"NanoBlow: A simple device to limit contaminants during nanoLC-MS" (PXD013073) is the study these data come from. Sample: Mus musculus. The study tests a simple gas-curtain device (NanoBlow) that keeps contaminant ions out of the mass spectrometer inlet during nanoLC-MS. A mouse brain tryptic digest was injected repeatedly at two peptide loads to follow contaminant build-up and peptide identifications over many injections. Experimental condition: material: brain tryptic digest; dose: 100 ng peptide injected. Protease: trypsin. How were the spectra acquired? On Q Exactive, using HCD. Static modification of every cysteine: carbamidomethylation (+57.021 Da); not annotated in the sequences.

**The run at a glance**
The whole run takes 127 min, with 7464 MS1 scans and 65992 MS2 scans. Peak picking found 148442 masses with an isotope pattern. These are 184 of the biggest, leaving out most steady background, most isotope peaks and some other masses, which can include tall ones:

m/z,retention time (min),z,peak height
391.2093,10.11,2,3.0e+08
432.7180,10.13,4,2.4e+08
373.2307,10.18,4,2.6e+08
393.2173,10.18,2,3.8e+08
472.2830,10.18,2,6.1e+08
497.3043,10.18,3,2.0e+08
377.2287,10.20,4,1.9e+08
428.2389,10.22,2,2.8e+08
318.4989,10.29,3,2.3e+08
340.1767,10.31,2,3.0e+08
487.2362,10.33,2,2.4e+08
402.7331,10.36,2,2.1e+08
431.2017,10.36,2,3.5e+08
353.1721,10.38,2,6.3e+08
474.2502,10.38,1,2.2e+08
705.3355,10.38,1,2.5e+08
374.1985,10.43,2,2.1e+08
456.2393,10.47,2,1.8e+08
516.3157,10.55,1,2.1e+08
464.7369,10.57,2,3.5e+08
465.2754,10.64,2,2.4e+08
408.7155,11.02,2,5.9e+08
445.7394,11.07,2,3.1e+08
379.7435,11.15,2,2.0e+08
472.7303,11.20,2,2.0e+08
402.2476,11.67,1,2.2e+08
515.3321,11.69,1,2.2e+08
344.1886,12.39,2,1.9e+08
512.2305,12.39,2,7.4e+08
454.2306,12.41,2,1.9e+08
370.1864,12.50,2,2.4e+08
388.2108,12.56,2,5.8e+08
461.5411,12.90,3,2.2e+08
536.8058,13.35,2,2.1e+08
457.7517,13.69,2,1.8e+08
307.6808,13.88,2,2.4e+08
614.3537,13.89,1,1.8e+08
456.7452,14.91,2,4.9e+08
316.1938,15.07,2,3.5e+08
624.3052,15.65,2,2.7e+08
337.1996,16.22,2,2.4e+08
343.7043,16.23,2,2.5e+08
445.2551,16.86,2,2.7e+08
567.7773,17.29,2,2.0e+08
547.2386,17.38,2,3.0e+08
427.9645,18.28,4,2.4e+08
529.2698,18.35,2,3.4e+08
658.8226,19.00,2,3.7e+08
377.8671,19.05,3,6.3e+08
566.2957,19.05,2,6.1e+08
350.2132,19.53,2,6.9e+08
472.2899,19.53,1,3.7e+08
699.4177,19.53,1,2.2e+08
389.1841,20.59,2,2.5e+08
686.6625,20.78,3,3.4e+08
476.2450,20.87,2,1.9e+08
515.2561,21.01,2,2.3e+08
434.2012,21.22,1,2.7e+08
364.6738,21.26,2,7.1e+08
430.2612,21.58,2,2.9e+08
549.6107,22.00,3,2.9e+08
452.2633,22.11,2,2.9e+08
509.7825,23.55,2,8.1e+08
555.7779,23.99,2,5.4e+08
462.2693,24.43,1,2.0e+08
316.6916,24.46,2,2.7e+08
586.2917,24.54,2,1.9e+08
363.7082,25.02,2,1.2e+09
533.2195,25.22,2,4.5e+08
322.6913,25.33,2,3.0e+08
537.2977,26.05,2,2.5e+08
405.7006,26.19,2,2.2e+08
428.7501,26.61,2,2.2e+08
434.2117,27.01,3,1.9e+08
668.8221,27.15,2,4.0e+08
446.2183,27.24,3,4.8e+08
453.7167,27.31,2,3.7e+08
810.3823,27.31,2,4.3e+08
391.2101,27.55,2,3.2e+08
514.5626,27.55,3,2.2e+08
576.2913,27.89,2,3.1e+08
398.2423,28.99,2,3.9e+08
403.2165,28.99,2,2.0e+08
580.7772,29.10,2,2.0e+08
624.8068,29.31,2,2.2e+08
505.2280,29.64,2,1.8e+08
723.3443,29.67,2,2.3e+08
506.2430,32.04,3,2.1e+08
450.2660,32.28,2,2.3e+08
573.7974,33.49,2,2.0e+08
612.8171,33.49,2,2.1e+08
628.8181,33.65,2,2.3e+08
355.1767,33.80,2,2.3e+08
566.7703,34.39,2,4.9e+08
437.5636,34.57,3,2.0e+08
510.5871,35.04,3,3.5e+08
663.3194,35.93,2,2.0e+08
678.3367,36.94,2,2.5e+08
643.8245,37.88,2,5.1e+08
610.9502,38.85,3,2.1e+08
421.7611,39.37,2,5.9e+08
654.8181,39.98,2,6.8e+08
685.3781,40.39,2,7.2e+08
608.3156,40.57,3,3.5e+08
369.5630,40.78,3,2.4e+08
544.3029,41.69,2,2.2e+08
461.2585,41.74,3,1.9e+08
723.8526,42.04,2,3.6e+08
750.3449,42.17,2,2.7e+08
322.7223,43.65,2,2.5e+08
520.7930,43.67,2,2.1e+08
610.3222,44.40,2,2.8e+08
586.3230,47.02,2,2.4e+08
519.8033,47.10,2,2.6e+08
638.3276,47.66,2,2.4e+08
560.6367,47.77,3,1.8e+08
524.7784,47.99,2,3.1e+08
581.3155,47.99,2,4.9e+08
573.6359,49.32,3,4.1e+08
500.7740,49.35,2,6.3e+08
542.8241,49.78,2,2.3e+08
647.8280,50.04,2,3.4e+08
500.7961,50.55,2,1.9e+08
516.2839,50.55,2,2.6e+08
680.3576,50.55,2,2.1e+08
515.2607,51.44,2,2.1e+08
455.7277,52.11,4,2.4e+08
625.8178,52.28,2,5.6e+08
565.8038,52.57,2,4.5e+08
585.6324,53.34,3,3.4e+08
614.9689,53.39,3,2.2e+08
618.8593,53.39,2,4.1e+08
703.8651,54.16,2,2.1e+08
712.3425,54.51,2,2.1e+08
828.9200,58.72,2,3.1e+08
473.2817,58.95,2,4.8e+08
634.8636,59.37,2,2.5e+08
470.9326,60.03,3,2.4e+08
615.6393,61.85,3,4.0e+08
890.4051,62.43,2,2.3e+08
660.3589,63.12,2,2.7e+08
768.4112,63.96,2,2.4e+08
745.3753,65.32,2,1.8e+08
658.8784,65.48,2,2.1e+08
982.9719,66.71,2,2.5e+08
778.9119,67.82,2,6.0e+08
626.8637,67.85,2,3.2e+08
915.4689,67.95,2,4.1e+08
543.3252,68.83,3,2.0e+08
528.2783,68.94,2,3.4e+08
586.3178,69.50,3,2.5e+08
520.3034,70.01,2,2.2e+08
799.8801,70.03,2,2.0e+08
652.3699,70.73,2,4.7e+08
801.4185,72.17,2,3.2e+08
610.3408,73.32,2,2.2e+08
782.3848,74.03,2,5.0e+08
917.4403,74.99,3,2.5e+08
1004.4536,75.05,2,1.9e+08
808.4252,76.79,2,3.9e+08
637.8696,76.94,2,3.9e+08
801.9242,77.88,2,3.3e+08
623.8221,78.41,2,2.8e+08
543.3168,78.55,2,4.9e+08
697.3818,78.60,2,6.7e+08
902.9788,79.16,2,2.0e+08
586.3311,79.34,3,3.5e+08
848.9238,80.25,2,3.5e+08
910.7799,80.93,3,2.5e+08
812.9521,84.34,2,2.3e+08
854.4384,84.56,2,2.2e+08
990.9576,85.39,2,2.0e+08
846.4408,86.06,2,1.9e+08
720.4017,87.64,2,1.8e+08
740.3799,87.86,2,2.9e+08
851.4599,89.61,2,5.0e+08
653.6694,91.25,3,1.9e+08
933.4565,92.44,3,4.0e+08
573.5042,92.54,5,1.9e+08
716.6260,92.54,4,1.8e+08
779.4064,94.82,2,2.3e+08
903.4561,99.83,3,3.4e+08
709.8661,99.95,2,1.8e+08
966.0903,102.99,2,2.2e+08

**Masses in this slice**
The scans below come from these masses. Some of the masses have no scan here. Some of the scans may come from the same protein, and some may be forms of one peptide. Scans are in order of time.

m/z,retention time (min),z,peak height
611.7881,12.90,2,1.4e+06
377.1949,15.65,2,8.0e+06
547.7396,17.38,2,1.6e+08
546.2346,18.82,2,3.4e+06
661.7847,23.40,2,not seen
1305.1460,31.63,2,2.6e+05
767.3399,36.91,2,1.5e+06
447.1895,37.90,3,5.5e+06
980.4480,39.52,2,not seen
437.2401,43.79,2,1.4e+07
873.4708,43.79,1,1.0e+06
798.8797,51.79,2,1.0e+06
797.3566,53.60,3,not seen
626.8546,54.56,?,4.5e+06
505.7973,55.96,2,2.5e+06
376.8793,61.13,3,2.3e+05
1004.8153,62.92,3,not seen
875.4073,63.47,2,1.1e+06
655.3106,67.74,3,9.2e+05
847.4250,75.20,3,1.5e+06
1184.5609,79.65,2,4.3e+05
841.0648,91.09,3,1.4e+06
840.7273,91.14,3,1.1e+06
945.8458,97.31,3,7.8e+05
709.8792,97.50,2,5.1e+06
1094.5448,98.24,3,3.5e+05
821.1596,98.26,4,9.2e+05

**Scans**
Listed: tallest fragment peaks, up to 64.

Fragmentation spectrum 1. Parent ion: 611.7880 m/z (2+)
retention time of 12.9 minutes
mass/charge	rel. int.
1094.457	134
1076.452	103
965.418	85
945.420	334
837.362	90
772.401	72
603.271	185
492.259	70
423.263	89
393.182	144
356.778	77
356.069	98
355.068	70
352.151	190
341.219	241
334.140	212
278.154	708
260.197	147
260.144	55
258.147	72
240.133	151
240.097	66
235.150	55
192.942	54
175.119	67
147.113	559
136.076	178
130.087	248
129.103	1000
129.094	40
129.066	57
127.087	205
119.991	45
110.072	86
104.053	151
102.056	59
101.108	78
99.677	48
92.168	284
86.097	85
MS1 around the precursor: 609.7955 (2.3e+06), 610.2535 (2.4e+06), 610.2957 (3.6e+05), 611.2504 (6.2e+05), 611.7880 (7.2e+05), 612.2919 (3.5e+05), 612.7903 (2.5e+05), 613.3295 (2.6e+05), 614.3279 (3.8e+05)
Sequence: KEQESEVDMK
Certainty: very high, 99%
Peak assignments:
- y1-H2O, 129.103
- y2, 278.154
- y1, 147.113
- b8, 945.420
- y1-NH3, 130.087
- prec-NH3^2, 603.271
- imm(M), 104.053
- b2-H2O, 240.133
- y3, 393.182
- y9, 1094.457
- b9, 1076.452
- y7, 837.362
- y8, 965.418
- a1, 101.108
- b2, 258.147
- imm(E), 102.056
- y2-H2O, 260.144

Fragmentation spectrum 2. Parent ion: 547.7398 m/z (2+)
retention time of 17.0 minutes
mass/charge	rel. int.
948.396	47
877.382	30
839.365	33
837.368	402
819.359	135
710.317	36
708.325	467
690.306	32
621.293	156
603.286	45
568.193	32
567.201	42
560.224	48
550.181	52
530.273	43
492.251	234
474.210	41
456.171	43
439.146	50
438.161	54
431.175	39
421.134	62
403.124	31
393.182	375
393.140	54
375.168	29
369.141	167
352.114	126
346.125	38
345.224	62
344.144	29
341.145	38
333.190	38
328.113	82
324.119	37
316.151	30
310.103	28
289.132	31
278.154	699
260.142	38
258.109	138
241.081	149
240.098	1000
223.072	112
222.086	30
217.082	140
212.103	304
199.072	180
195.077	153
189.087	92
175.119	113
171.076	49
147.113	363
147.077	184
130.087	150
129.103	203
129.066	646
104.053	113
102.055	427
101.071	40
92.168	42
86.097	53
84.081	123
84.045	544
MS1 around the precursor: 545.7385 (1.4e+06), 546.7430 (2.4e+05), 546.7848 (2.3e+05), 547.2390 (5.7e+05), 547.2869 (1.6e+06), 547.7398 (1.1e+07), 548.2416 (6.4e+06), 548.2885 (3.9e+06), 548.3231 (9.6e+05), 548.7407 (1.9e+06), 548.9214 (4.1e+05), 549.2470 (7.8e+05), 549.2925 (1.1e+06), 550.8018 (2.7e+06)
Against scan 1, the neutral mass is about 128.10 Da lighter. Shared peaks include that scan's y1, y2, y3 and y7.
Sequence: EQESEVDMK
Certainty: very high, 99%
Peak assignments:
- b2-H2O, 240.098
- y2, 278.154
- imm(E-H2O), 84.045
- y6, 708.325
- a1, 102.055
- y7, 837.368
- y3, 393.182
- y1, 147.113
- y4, 492.251
- y1-H2O, 129.103
- int. ES-H2O, 199.072
- b3-H2O, 369.141
- y5, 621.293
- y1-NH3, 130.087
- b2-NH3, 241.081
- int. ES, 217.082
- b2, 258.109
- y7-H2O, 819.359
- imm(K-NH3), 84.081
- imm(M), 104.053
- int. ES-CO, 189.087
- int. ESE-H2O, 328.113
- y8-NH3, 948.396
- y5-H2O, 603.286
- b4-H2O, 456.171
- y8-H2O^2, 474.210
- imm(Q), 101.071
- int. SEVD, 431.175
- y2-H2O, 260.142
- int. ESE, 346.125
- int. SEV, 316.151
- int. EVD, 344.144
- y3-H2O, 375.168

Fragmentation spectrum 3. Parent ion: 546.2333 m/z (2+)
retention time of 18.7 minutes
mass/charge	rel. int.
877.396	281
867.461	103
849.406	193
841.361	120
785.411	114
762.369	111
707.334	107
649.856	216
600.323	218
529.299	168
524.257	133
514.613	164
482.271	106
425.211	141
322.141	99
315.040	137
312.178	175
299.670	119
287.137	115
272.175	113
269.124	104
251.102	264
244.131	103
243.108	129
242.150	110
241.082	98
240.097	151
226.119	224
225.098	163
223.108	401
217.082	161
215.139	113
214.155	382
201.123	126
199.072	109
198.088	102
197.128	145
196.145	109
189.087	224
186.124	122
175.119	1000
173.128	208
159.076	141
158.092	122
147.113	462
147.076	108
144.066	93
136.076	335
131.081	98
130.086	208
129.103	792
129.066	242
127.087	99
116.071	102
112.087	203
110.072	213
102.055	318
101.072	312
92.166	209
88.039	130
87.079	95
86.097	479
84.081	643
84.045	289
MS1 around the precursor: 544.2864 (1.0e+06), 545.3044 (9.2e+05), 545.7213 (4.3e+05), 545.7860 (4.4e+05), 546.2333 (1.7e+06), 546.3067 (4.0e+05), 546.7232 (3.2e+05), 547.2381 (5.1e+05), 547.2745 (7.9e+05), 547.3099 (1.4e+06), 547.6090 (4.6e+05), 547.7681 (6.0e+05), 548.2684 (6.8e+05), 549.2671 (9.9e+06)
Sequence: SYAMDPDHR
Certainty: very high, 98%
Peak assignments:
- y1, 175.119
- a2, 223.108
- imm(Y), 136.076
- b2, 251.102
- imm(H), 110.072
- imm(R-NH3), 112.087
- y2, 312.178
- y4, 524.257
- imm(D), 88.039
- y1-NH3, 158.092
- y7, 841.361
- b3, 322.141

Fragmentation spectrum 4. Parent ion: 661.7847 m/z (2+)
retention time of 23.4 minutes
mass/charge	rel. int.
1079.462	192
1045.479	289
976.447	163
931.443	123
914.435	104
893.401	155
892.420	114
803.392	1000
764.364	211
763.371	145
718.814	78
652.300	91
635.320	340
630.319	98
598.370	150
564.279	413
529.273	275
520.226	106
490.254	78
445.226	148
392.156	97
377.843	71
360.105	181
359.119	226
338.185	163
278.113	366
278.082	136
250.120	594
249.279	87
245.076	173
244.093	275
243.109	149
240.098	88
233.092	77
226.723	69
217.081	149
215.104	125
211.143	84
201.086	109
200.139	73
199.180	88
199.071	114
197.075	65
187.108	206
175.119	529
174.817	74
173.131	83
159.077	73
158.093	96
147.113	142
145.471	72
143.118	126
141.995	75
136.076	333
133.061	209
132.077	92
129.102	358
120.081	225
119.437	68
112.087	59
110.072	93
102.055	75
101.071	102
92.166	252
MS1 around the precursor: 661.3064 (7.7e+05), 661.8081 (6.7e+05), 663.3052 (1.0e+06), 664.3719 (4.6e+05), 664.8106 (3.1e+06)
Sequence: DQDAEQ(+0.98)APEYR
Certainty: high, 90%
Not ruled out: DQ(+0.98)DAEQAPEYR (very low, 5%)
Peak assignments (top candidate):
- y1, 175.119
- y4, 564.279
- y5, 635.320
- imm(Y), 136.076
- b2, 244.093
- b3, 359.119
- y6, 764.364
- y9, 1079.462
- y2, 338.185
- y7, 893.401
- imm(Q), 101.071
- y1-NH3, 158.093
- imm(E), 102.055
- imm(R-NH3), 112.087

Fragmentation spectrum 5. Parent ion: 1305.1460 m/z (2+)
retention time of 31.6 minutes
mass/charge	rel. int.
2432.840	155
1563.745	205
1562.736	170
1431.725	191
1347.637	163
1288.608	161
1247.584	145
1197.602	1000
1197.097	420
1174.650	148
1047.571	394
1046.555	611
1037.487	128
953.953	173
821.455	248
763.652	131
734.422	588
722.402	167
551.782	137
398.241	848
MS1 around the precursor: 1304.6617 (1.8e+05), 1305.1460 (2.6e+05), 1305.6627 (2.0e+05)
Sequence: GGTPPQQQQQQQQQ(+0.98)PGASPPAAPGPK
Certainty: very low, 20%
Not ruled out: GGTPPQQQQQQQQ(+0.98)QPGASPPAAPGPK (very low, 15%); GGTPPQQQQQQQ(+0.98)QQPGASPPAAPGPK (very low, 10%); GGTPPQQQQQQQQQPGASPPAAPGPK at M+1 (very low, 10%)
Peak assignments (top candidate):
- y23^2, 1197.602
- y4, 398.241
- y12, 1046.555
- y8, 734.422
- y9, 821.455
- y15, 1431.725
- b12-H2O, 1288.608

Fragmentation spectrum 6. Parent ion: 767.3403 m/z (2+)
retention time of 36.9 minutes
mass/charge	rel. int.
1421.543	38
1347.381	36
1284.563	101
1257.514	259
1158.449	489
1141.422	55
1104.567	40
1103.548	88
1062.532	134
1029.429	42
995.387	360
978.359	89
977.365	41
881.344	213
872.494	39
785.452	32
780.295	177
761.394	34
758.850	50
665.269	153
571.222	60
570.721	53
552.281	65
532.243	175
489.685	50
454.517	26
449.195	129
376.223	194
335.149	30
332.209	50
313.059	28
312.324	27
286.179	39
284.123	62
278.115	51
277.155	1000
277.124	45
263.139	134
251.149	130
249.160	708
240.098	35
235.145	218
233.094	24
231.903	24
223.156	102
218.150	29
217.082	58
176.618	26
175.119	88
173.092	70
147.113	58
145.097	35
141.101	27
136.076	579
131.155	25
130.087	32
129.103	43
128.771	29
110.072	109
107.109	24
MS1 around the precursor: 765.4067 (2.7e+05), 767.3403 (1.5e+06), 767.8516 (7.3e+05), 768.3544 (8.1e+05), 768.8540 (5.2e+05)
Sequence: LYVYNTDTDNCR
Certainty: very high, 99%
Peak assignments:
- b2, 277.155
- a2, 249.160
- imm(Y), 136.076
- y9, 1158.449
- y8, 995.387
- y10, 1257.514
- int. YV-CO, 235.145
- y7, 881.344
- b3, 376.223
- y6, 780.295
- y5, 665.269
- int. YV, 263.139
- y3, 449.195
- y8-NH3, 978.359
- y1, 175.119
- y9-H2O^2 M+1, 571.222
- int. TD, 217.082
- y9-NH3, 1141.422
- y9-H2O^2, 570.721
- int. YN, 278.115
- y8-NH3^2, 489.685
- y2, 335.149

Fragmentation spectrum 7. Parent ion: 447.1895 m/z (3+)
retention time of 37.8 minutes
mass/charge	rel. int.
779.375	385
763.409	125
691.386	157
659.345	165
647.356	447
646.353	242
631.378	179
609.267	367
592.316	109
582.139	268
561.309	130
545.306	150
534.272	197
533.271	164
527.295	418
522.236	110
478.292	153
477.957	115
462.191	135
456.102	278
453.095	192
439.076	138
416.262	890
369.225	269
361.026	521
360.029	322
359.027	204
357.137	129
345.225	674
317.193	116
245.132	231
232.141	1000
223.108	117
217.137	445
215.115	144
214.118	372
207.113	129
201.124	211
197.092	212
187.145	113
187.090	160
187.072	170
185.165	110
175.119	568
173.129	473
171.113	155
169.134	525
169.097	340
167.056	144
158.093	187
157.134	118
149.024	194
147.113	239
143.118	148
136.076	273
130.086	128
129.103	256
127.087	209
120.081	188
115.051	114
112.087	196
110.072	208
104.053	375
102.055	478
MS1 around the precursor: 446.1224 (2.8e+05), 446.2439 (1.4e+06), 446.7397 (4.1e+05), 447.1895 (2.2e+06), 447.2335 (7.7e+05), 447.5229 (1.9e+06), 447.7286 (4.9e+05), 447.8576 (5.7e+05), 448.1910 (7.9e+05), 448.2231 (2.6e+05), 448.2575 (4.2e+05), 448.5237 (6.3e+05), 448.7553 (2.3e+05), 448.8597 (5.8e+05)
Sequence: VNADEVGGEALGR with an iron(III) ion in place of three protons (+52.911 Da); the site is not settled
Certainty: high, 90%
Peak assignments:
- y2, 232.141
- y4, 416.262
- y3, 345.225
- y1, 175.119
- imm(E), 102.055
- y5-H2O, 527.295
- b2, 214.118
- b5, 582.139
- b2-NH3, 197.092
- imm(R-NH3), 112.087
- b4, 453.095
- y1-NH3, 158.093
- y7, 659.345
- y5, 545.306
- y2-NH3, 215.115

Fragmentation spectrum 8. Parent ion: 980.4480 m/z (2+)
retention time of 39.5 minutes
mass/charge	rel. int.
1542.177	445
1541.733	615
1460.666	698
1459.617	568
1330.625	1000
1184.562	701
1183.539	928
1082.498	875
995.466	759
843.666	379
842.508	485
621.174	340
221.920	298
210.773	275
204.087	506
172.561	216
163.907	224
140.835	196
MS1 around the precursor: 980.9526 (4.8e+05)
Sequence: SENGLEFTSSGSANTETTK
Certainty: very low, 30%
Not ruled out: FM(+15.99)KPGGENSRDYPDMAK at M+1 (very low, 10%); FMKPGGENSRDYPDM(+15.99)AK at M+1 (very low, 5%)
Peak assignments (top candidate):
- y13, 1330.625
- y12, 1183.539
- y11, 1082.498
- y10, 995.466

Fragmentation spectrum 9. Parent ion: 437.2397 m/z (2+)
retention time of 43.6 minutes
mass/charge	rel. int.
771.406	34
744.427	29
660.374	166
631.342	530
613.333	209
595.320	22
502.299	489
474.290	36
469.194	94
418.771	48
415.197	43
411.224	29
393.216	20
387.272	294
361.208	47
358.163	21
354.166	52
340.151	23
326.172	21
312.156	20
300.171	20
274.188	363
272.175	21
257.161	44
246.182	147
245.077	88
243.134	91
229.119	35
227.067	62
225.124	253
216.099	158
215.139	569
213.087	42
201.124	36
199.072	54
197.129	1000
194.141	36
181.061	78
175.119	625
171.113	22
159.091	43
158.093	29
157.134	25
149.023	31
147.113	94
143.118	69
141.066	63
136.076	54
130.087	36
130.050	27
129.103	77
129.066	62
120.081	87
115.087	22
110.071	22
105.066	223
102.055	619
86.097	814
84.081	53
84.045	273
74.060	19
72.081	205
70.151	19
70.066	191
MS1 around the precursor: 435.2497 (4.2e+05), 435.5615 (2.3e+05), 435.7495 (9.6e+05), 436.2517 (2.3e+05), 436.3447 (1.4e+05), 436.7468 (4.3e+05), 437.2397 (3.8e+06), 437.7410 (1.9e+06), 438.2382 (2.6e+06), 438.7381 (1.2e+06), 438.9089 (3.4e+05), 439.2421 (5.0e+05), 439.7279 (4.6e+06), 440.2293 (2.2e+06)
Sequence: ELEDLVR
Certainty: very high, 99%
Peak assignments:
- imm(L/I), 86.097
- y1, 175.119
- a1, 102.055
- a2, 215.139
- y5, 631.342
- y4, 502.299
- y2, 274.188
- y3, 387.272
- imm(E-H2O), 84.045
- b2-H2O, 225.124
- y5-H2O, 613.333
- imm(V), 72.081
- b4-H2O, 469.194
- b2, 243.134
- int. ED, 245.077
- int. ED-H2O, 227.067
- b3-H2O, 354.166
- y2-NH3, 257.161
- int. DL-CO, 201.124
- int. DL, 229.119
- y1-NH3, 158.093
- y6, 744.427
- int. LED-H2O, 340.151
- int. LED, 358.163

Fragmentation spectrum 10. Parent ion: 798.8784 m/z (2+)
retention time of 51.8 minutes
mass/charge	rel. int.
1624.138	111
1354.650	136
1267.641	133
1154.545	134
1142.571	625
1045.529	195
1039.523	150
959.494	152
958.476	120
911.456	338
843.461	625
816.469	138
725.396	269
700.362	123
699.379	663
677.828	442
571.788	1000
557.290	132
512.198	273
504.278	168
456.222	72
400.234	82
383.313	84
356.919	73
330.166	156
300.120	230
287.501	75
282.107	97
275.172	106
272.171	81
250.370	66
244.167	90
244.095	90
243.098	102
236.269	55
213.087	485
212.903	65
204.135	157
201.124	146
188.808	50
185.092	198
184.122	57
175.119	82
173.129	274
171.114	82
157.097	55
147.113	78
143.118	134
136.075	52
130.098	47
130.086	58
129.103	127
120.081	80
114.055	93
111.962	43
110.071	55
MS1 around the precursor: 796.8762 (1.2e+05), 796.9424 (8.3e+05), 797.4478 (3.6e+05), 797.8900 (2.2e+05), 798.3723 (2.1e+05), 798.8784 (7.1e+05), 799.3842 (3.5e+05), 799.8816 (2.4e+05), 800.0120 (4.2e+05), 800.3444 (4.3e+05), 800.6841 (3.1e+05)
Sequence: (+42.01)-AEPDPSDPLETQAGK
Certainty: very high, 99%
Peak assignments:
- y11^2, 571.788
- y8, 843.461
- y11, 1142.571
- y13^2, 677.828
- int. PDPSD, 512.198
- int. DPS, 300.120
- y5, 504.278
- y2, 204.135
- y13, 1354.650
- y1-H2O, 129.103
- y3, 275.172
- b2, 243.098
- int. DPS-H2O, 282.107
- b1, 114.055
- y1, 147.113
- y1-NH3, 130.086

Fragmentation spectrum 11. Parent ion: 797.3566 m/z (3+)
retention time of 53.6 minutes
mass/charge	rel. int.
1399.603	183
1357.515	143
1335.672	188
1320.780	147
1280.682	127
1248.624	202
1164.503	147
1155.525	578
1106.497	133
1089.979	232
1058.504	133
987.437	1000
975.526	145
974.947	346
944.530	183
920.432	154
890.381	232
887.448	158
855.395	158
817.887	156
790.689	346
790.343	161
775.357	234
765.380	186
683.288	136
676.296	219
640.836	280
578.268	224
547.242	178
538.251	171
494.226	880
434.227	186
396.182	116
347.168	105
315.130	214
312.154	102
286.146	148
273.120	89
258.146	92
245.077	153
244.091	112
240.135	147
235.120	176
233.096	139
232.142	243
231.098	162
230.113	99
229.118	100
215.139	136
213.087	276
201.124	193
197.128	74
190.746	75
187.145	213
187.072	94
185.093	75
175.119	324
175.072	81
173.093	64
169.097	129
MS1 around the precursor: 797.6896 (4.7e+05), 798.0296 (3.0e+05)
Sequence: SSSAMASANLADEPAPDVEAEDGR
Certainty: very high, 99%
Peak assignments:
- y9, 987.437
- y9^2, 494.226
- y11, 1155.525
- y1, 175.119
- int. PD, 213.087
- y2, 232.142
- y7, 775.357
- y8, 890.381
- y11^2, 578.268
- y6, 676.296
- b4-H2O, 315.130
- int. VE-CO, 201.124
- y13, 1399.603
- y5, 547.242
- b10, 920.432
- int. DE, 245.077
- b12, 1106.497
- int. PA, 169.097
- b3-H2O, 244.091
- y3, 347.168
- int. PDV, 312.154
- int. VE, 229.118
- int. ASA, 230.113
- int. AD, 187.072
- int. SAN, 273.120
- b2, 175.072
- int. PD-CO, 185.093

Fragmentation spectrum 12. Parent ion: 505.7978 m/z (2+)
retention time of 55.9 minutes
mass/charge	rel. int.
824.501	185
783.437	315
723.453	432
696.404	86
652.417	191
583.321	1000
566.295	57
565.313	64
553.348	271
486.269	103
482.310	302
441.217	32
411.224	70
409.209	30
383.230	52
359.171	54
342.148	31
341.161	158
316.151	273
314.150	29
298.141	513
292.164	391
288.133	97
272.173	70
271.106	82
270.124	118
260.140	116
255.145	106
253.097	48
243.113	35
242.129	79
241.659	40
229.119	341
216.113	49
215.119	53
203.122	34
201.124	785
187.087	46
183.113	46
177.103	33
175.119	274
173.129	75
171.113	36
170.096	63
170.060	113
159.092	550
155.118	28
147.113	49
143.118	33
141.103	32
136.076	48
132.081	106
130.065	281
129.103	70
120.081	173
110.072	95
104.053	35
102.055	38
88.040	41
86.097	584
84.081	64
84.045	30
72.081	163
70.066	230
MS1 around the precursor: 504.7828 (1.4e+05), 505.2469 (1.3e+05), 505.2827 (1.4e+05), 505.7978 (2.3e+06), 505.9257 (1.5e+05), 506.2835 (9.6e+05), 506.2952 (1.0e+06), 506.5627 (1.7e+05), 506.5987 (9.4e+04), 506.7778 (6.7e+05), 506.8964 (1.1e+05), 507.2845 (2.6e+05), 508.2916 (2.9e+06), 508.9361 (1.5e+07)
Sequence: WTAVAPLPR
Certainty: very high, 99%
Peak assignments:
- imm(L/I), 86.097
- imm(W), 159.092
- y7, 723.453
- y4, 482.310
- y1, 175.119
- y5, 553.348
- imm(P), 70.066
- y6, 652.417
- y8, 824.501
- imm(V), 72.081
- b3-H2O, 341.161
- b2-H2O, 270.124
- a2, 260.140
- y2-NH3, 255.145
- b2, 288.133
- y2, 272.173
- b3, 359.171
- y4^2, 241.659

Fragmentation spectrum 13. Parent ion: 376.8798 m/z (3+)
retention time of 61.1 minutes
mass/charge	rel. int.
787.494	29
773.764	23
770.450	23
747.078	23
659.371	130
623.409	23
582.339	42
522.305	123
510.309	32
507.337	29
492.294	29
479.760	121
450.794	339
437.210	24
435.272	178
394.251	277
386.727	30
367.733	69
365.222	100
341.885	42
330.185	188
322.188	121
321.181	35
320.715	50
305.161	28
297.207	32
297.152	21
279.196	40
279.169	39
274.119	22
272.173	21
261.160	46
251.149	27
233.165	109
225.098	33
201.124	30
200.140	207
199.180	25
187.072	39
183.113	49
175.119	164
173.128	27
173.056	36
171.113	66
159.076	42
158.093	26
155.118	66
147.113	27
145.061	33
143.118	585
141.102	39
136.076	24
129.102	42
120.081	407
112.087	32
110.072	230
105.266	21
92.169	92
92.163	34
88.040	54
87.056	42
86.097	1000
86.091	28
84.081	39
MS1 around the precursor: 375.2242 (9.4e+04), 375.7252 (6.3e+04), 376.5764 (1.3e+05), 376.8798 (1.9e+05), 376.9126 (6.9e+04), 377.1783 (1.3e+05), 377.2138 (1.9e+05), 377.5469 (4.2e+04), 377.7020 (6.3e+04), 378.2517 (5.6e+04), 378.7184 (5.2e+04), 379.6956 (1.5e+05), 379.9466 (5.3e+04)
Sequence: GIDAIHSIFR
Certainty: very high, 99%
Peak assignments:
- imm(L/I), 86.097
- a2, 143.118
- imm(F), 120.081
- imm(H), 110.072
- y5^2, 330.185
- y3, 435.272
- y1, 175.119
- y4, 522.305
- y2, 322.188
- y8^2, 479.760
- int. IF-CO, 233.165
- b2, 171.113
- imm(D), 88.040
- int. SI-H2O, 183.113
- int. IF, 261.160
- int. DA-CO, 159.076
- int. DA, 187.072
- y5-H2O^2, 321.181
- int. HS, 225.098
- imm(R-NH3), 112.087
- int. SI, 201.124
- y6^2, 386.727
- y2-NH3, 305.161
- int. IH, 251.149
- int. SI-CO, 173.128
- y1-NH3, 158.093

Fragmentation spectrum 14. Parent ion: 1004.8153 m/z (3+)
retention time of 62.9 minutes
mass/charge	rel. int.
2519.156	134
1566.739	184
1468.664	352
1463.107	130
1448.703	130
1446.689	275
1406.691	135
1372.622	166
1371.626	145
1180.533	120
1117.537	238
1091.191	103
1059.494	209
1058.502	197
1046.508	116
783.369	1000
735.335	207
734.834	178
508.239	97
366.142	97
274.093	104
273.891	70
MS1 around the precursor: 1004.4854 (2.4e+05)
Sequence: KTPQSLEMMAIESPPPSEPAAAECQSPK at M+1
Certainty: low, 60%
Peak assignments:
- y15^2, 783.369
- y14, 1468.664
- b13, 1446.689
- b10, 1117.537
- y14^2 M+1, 735.335
- y10, 1058.502
- y14^2, 734.834
- y13 M+1, 1372.622
- y13, 1371.626
- b9, 1046.508
- int. PPPSE, 508.239

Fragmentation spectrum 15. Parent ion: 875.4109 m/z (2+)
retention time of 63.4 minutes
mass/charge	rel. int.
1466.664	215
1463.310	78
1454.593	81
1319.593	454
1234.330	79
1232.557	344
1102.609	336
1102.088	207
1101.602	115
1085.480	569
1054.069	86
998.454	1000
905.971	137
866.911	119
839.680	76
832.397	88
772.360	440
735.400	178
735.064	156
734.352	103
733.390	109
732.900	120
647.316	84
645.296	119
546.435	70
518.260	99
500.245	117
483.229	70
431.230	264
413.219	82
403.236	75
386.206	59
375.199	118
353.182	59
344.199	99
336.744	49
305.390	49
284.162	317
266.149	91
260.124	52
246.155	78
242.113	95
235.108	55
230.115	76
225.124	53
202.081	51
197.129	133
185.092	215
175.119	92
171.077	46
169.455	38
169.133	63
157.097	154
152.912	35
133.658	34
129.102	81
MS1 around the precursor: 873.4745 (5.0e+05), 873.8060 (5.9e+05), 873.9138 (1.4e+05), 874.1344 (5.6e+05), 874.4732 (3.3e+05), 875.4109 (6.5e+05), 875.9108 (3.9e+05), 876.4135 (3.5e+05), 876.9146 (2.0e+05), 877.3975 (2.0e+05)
Sequence: SPVFSFSPEPGAGDEAR
Certainty: very high, 99%
Peak assignments:
- y10, 998.454
- y11, 1085.480
- y13, 1319.593
- y8, 772.360
- y12, 1232.557
- b3, 284.162
- b4, 431.230
- b2, 185.092
- y14, 1466.664
- a2, 157.097
- int. PV, 197.129
- prec-NH3^2, 866.911
- y3, 375.199
- b5-H2O, 500.245
- b7-H2O, 734.352
- int. PVF, 344.199
- b5, 518.260
- y1, 175.119
- b3-H2O, 266.149
- b6-H2O, 647.316
- b4-H2O, 413.219
- y2, 246.155
- a4, 403.236
- int. PV-CO, 169.133
- int. FS, 235.108

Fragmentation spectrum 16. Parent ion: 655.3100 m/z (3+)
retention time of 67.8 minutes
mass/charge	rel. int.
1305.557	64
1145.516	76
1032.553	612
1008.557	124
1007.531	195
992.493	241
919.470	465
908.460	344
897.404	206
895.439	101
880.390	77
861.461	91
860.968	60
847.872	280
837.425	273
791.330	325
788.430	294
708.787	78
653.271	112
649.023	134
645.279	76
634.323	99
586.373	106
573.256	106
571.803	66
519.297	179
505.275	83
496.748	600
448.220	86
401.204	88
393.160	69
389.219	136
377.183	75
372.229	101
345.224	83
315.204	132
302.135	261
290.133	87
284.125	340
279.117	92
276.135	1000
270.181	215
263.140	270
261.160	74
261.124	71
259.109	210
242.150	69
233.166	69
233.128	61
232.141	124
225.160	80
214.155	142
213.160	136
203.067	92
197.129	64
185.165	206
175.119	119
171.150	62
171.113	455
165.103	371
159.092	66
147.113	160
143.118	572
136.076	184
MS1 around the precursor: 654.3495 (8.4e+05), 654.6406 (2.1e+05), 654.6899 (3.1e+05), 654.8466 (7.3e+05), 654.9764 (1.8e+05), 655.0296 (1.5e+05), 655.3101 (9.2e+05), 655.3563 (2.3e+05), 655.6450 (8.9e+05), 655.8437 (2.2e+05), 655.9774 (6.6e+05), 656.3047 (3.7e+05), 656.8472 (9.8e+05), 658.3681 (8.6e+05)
Sequence: AVVLFECHQMDDFGPAK
Certainty: very high, 99%
Peak assignments:
- a2, 143.118
- b2, 171.113
- y13^2, 791.330
- y14^2, 847.872
- b3, 270.181
- y15^2, 897.404
- y5, 519.297
- y1, 147.113
- y3, 315.204
- y11^2, 653.271
- y10^2, 573.256
- y4, 372.229
- y6, 634.323
- y12-H2O^2, 708.787
- y8, 880.390
- y10, 1145.516
- y11, 1305.557

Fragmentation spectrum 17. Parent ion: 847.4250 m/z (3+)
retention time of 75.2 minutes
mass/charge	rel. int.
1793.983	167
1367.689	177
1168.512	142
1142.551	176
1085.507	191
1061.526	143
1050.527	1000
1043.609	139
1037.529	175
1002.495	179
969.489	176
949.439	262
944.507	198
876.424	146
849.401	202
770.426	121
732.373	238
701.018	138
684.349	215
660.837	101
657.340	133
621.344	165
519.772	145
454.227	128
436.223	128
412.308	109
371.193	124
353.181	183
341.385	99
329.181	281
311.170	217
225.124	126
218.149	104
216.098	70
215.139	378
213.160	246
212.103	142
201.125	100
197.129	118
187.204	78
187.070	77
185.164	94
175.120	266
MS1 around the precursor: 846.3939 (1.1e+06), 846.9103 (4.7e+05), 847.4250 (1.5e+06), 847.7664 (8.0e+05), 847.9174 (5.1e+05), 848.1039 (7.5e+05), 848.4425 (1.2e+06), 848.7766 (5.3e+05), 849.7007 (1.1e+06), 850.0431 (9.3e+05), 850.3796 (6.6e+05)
Sequence: none found

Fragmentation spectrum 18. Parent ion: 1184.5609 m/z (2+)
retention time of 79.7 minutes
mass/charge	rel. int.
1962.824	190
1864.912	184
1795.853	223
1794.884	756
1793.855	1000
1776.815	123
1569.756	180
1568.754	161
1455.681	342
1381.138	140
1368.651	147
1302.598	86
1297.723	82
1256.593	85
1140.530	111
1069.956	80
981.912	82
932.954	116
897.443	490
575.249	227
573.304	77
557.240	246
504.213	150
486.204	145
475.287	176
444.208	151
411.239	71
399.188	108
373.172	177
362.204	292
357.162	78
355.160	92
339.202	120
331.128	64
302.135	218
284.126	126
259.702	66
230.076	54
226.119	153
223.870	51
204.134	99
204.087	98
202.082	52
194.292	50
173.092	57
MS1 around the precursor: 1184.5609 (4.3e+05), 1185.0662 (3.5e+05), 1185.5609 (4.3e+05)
Sequence: ATEAMAPQLSLDNCYEVLSAGK
Certainty: very high, 99%
Peak assignments:
- y16^2, 897.443
- y13, 1455.681
- y4, 362.204
- b6-H2O, 557.240
- b6, 575.249
- b3, 302.135
- y17, 1864.912
- y14 M+1, 1569.756
- b4, 373.172
- y5, 475.287
- y14, 1568.754
- int. PQ, 226.119
- b5, 504.213
- y12, 1368.651
- b5-H2O, 486.204
- b3-H2O, 284.126
- int. PQL, 339.202
- y17^2, 932.954
- y10, 1140.530
- y2, 204.134
- b4-H2O, 355.160
- b2, 173.092
- int. DN, 230.076
- int. DN-CO, 202.082

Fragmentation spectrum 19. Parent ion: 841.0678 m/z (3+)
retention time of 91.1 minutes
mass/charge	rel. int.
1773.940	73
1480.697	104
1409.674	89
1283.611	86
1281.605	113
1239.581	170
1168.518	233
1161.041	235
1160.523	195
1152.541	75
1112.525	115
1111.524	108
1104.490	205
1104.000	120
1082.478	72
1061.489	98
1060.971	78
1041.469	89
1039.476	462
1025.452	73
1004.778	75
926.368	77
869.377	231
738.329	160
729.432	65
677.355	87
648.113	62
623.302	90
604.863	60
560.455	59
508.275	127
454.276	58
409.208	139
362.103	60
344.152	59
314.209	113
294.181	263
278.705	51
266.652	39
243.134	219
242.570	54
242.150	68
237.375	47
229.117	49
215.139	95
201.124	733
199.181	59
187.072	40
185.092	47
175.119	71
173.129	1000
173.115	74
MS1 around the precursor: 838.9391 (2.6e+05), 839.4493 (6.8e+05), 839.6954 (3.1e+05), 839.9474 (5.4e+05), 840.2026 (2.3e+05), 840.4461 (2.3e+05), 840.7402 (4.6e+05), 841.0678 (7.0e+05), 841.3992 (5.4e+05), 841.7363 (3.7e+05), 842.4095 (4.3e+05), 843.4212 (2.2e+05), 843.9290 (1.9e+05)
Sequence: TVLSANADHMAQIEGLMDDVDFK at M+1
Certainty: low, 50%
Not ruled out: TVLSAN(+0.98)ADHMAQIEGLMDDVDFK (very low, 35%)
Peak assignments (top candidate):
- a2, 173.129
- b2, 201.124
- y9, 1039.476
- y2, 294.181
- y10, 1168.518
- y7, 869.377
- int. IE, 243.134
- y21^2, 1160.523
- b12, 1239.581
- y6, 738.329
- y3, 409.208
- y4, 508.275
- y20^2, 1104.000
- b11 M+1, 1112.525
- b3, 314.209
- y11, 1281.605
- b11, 1111.524
- y13, 1480.697
- int. IE-CO, 215.139
- y5, 623.302
- y12, 1409.674
- int. QI, 242.150
- int. MDD, 362.103
- int. AD, 187.072

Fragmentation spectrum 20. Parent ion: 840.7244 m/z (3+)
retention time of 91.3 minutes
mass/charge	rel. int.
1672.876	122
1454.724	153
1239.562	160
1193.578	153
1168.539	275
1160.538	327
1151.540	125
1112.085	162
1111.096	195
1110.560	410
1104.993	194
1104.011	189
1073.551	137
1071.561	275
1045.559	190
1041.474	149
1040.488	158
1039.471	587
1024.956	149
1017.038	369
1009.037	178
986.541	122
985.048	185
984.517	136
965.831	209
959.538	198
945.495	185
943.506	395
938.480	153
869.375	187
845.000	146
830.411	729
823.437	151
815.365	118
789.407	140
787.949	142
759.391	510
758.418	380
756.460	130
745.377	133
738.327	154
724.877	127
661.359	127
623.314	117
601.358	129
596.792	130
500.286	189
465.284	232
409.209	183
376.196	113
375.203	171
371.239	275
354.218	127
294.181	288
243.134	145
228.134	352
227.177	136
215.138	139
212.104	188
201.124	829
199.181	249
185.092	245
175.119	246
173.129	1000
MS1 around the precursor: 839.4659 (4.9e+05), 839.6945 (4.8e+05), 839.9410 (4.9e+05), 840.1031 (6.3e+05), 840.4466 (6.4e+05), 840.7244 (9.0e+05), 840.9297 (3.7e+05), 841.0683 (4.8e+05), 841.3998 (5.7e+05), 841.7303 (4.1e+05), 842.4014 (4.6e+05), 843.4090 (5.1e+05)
Sequence: TVLSANADHMAQIEGLMDDVDFK
Certainty: high, 90%
Peak assignments:
- a2, 173.129
- b2, 201.124
- y9, 1039.471
- y21^2, 1160.538
- y2, 294.181
- y10, 1168.539
- b21-H2O^2, 1104.993
- y20^2, 1104.011
- y7, 869.375
- y3, 409.209
- b12, 1239.562
- b10, 1040.488
- y6, 738.327
- y18^2, 1024.956
- y21-H2O^2, 1151.540
- y5, 623.314

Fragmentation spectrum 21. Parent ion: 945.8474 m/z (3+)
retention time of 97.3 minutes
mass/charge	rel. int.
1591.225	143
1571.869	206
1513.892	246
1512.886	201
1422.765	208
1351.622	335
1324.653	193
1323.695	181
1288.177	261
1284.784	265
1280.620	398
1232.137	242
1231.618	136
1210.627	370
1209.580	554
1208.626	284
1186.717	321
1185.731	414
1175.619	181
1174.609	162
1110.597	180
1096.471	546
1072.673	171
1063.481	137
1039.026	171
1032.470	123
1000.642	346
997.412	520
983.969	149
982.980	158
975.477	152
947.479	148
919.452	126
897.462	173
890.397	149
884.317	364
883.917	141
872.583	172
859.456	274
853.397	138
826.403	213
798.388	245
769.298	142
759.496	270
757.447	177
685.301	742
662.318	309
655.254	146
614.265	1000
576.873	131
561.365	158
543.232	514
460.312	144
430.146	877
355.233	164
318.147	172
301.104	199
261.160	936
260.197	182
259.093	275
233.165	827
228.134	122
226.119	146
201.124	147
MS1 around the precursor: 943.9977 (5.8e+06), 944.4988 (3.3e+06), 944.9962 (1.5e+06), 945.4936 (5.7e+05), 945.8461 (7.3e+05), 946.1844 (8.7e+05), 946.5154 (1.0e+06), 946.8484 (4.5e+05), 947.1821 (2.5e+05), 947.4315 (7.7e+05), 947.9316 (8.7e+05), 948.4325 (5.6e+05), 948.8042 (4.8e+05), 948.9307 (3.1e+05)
Sequence: LFLNEDDKPHNPMVNAGAIVVTSLIK
Certainty: very high, 99%
Peak assignments:
- b2, 261.160
- a2, 233.165
- b10, 1209.580
- y12, 1185.731
- y10, 1000.642
- b11^2, 662.318
- y7, 759.496
- y13, 1284.784
- y24^2, 1288.177
- y15 M+1, 1513.892
- b23^2, 1232.137
- y15, 1512.886
- y2, 260.197
- y8, 872.583
- b19^2, 1039.026
- y22^2, 1174.609
- y5, 561.365
- b8, 975.477
- a8, 947.479
- y4, 460.312
- y23^2, 1231.618

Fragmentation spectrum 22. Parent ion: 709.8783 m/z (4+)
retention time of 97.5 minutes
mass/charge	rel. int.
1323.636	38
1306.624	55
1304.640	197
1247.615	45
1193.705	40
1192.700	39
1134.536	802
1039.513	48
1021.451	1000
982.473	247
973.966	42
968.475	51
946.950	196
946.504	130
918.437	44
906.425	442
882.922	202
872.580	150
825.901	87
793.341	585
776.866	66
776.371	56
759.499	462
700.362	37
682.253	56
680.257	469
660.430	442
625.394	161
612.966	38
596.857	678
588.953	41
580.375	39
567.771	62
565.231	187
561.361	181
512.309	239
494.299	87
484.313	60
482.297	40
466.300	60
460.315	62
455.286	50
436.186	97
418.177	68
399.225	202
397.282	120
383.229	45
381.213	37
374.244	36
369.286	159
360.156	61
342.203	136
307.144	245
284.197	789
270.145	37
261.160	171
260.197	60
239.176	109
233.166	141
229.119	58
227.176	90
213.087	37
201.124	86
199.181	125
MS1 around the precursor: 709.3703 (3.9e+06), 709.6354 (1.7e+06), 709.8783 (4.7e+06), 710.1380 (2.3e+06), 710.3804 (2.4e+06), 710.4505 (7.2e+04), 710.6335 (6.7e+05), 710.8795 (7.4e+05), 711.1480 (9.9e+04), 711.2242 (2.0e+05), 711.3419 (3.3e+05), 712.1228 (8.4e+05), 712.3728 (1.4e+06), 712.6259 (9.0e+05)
Sequence: LFLNEDDKPHNPMVNAGAIVVTSLIK at M+1
Certainty: high, 90%
Peak assignments:
- int. AIV, 284.197
- y7, 759.499
- y6, 660.430
- b18^2, 982.473
- b15^2, 882.922
- b17^2, 946.950
- y5, 561.361
- b2, 261.160
- y8, 872.580
- a2, 233.166
- b14^2, 825.901
- y4, 460.315
- y2, 260.197
- b13^2, 776.371
- b11-NH3, 1306.624
- b16^2, 918.437
- b18-NH3^2, 973.966
- b15^3, 588.953
- b11, 1323.636
- b3, 374.244

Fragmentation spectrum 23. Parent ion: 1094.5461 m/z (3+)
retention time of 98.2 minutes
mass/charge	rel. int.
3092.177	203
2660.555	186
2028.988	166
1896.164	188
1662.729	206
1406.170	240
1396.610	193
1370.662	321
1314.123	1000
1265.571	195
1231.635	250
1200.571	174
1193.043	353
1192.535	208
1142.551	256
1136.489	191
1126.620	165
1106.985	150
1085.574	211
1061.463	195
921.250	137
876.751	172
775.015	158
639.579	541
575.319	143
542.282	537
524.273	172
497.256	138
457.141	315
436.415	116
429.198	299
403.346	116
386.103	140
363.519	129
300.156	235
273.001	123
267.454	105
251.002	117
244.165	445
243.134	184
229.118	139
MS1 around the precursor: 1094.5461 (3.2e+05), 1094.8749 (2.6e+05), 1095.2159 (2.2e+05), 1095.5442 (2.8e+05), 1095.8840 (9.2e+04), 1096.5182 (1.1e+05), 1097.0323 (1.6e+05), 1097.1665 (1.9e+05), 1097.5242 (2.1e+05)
Sequence: ELLDALPMDAYTHGCILHPELTTDSMIPK
Certainty: high, 90%
Peak assignments:
- y23^2, 1314.123
- b5, 542.282
- y2, 244.165
- y24^2, 1370.662
- y20^2, 1142.551
- y11, 1231.635
- y25^2, 1406.170
- int. LDA, 300.156
- y22^2, 1265.571
- b2, 243.134
- b5-H2O, 524.273
- y5, 575.319

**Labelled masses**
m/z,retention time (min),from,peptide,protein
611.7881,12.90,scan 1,KEQESEVDMK,Ndufs8
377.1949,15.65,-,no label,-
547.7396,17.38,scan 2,EQESEVDMK,Ndufs8
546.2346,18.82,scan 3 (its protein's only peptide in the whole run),SYAMDPDHR,Ap3b1 (rests on one peptide)
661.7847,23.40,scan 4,DQDAEQ(+0.98)APEYR (site uncertain),Mog
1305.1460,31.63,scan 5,GGTPPQQQQQQQQQ(+0.98)PGASPPAAPGPK (only a guess),"Gls, if the peptide is right"
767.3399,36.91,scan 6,LYVYNTDTDNCR,Gorasp2
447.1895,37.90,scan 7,"VNADEVGGEALGR plus an iron(III) ion in place of three protons (+52.911 Da), site not determined",a variant or close relative of Hbb-b1
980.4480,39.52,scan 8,SENGLEFTSSGSANTETTK (only a guess),"Vdac1, if the peptide is right"
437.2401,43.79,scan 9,ELEDLVR,Sirt2
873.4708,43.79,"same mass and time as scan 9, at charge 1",ELEDLVR,Sirt2
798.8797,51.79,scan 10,(+42.01)-AEPDPSDPLETQAGK,Sirt2
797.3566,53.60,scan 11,SSSAMASANLADEPAPDVEAEDGR,Caskin1
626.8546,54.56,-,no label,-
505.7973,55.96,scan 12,WTAVAPLPR,Kbtbd11
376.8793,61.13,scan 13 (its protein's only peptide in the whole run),GIDAIHSIFR,Bltp3b (rests on one peptide)
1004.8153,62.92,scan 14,KTPQSLEMMAIESPPPSEPAAAECQSPK at M+1 (uncertain),"Caskin1, if the peptide is right"
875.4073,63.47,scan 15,SPVFSFSPEPGAGDEAR,Brsk1
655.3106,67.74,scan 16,AVVLFECHQMDDFGPAK,Kiaa0513
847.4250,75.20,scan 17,no label,-
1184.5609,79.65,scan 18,ATEAMAPQLSLDNCYEVLSAGK,Kbtbd11
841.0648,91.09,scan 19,TVLSANADHMAQIEGLMDDVDFK at M+1 (uncertain),Hyou1
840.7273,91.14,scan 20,TVLSANADHMAQIEGLMDDVDFK,Hyou1
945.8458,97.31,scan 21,LFLNEDDKPHNPMVNAGAIVVTSLIK,Gls
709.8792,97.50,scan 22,LFLNEDDKPHNPMVNAGAIVVTSLIK at M+1,Gls
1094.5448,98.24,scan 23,ELLDALPMDAYTHGCILHPELTTDSMIPK,Gdap1l1
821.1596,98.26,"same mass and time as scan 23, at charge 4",ELLDALPMDAYTHGCILHPELTTDSMIPK,Gdap1l1

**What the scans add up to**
- Scans 1 and 2: 2 peptides of NADH dehydrogenase [ubiquinone] iron-sulfur protein 8, mitochondrial (Ndufs8, Q8K3J1). These scans cover residues 42-51 of its 212 residues.
- Scans 9 and 10: 2 peptides of NAD-dependent protein deacetylase sirtuin-2 (Sirt2, Q8VDQ8). These scans cover residues 2-16 and 340-346 of its 389 residues.
- Scans 12 and 18: 2 peptides of Kelch repeat and BTB domain-containing protein 11 (Kbtbd11, Q8BNW9). These scans cover residues 229-250 and 441-449 of its 633 residues.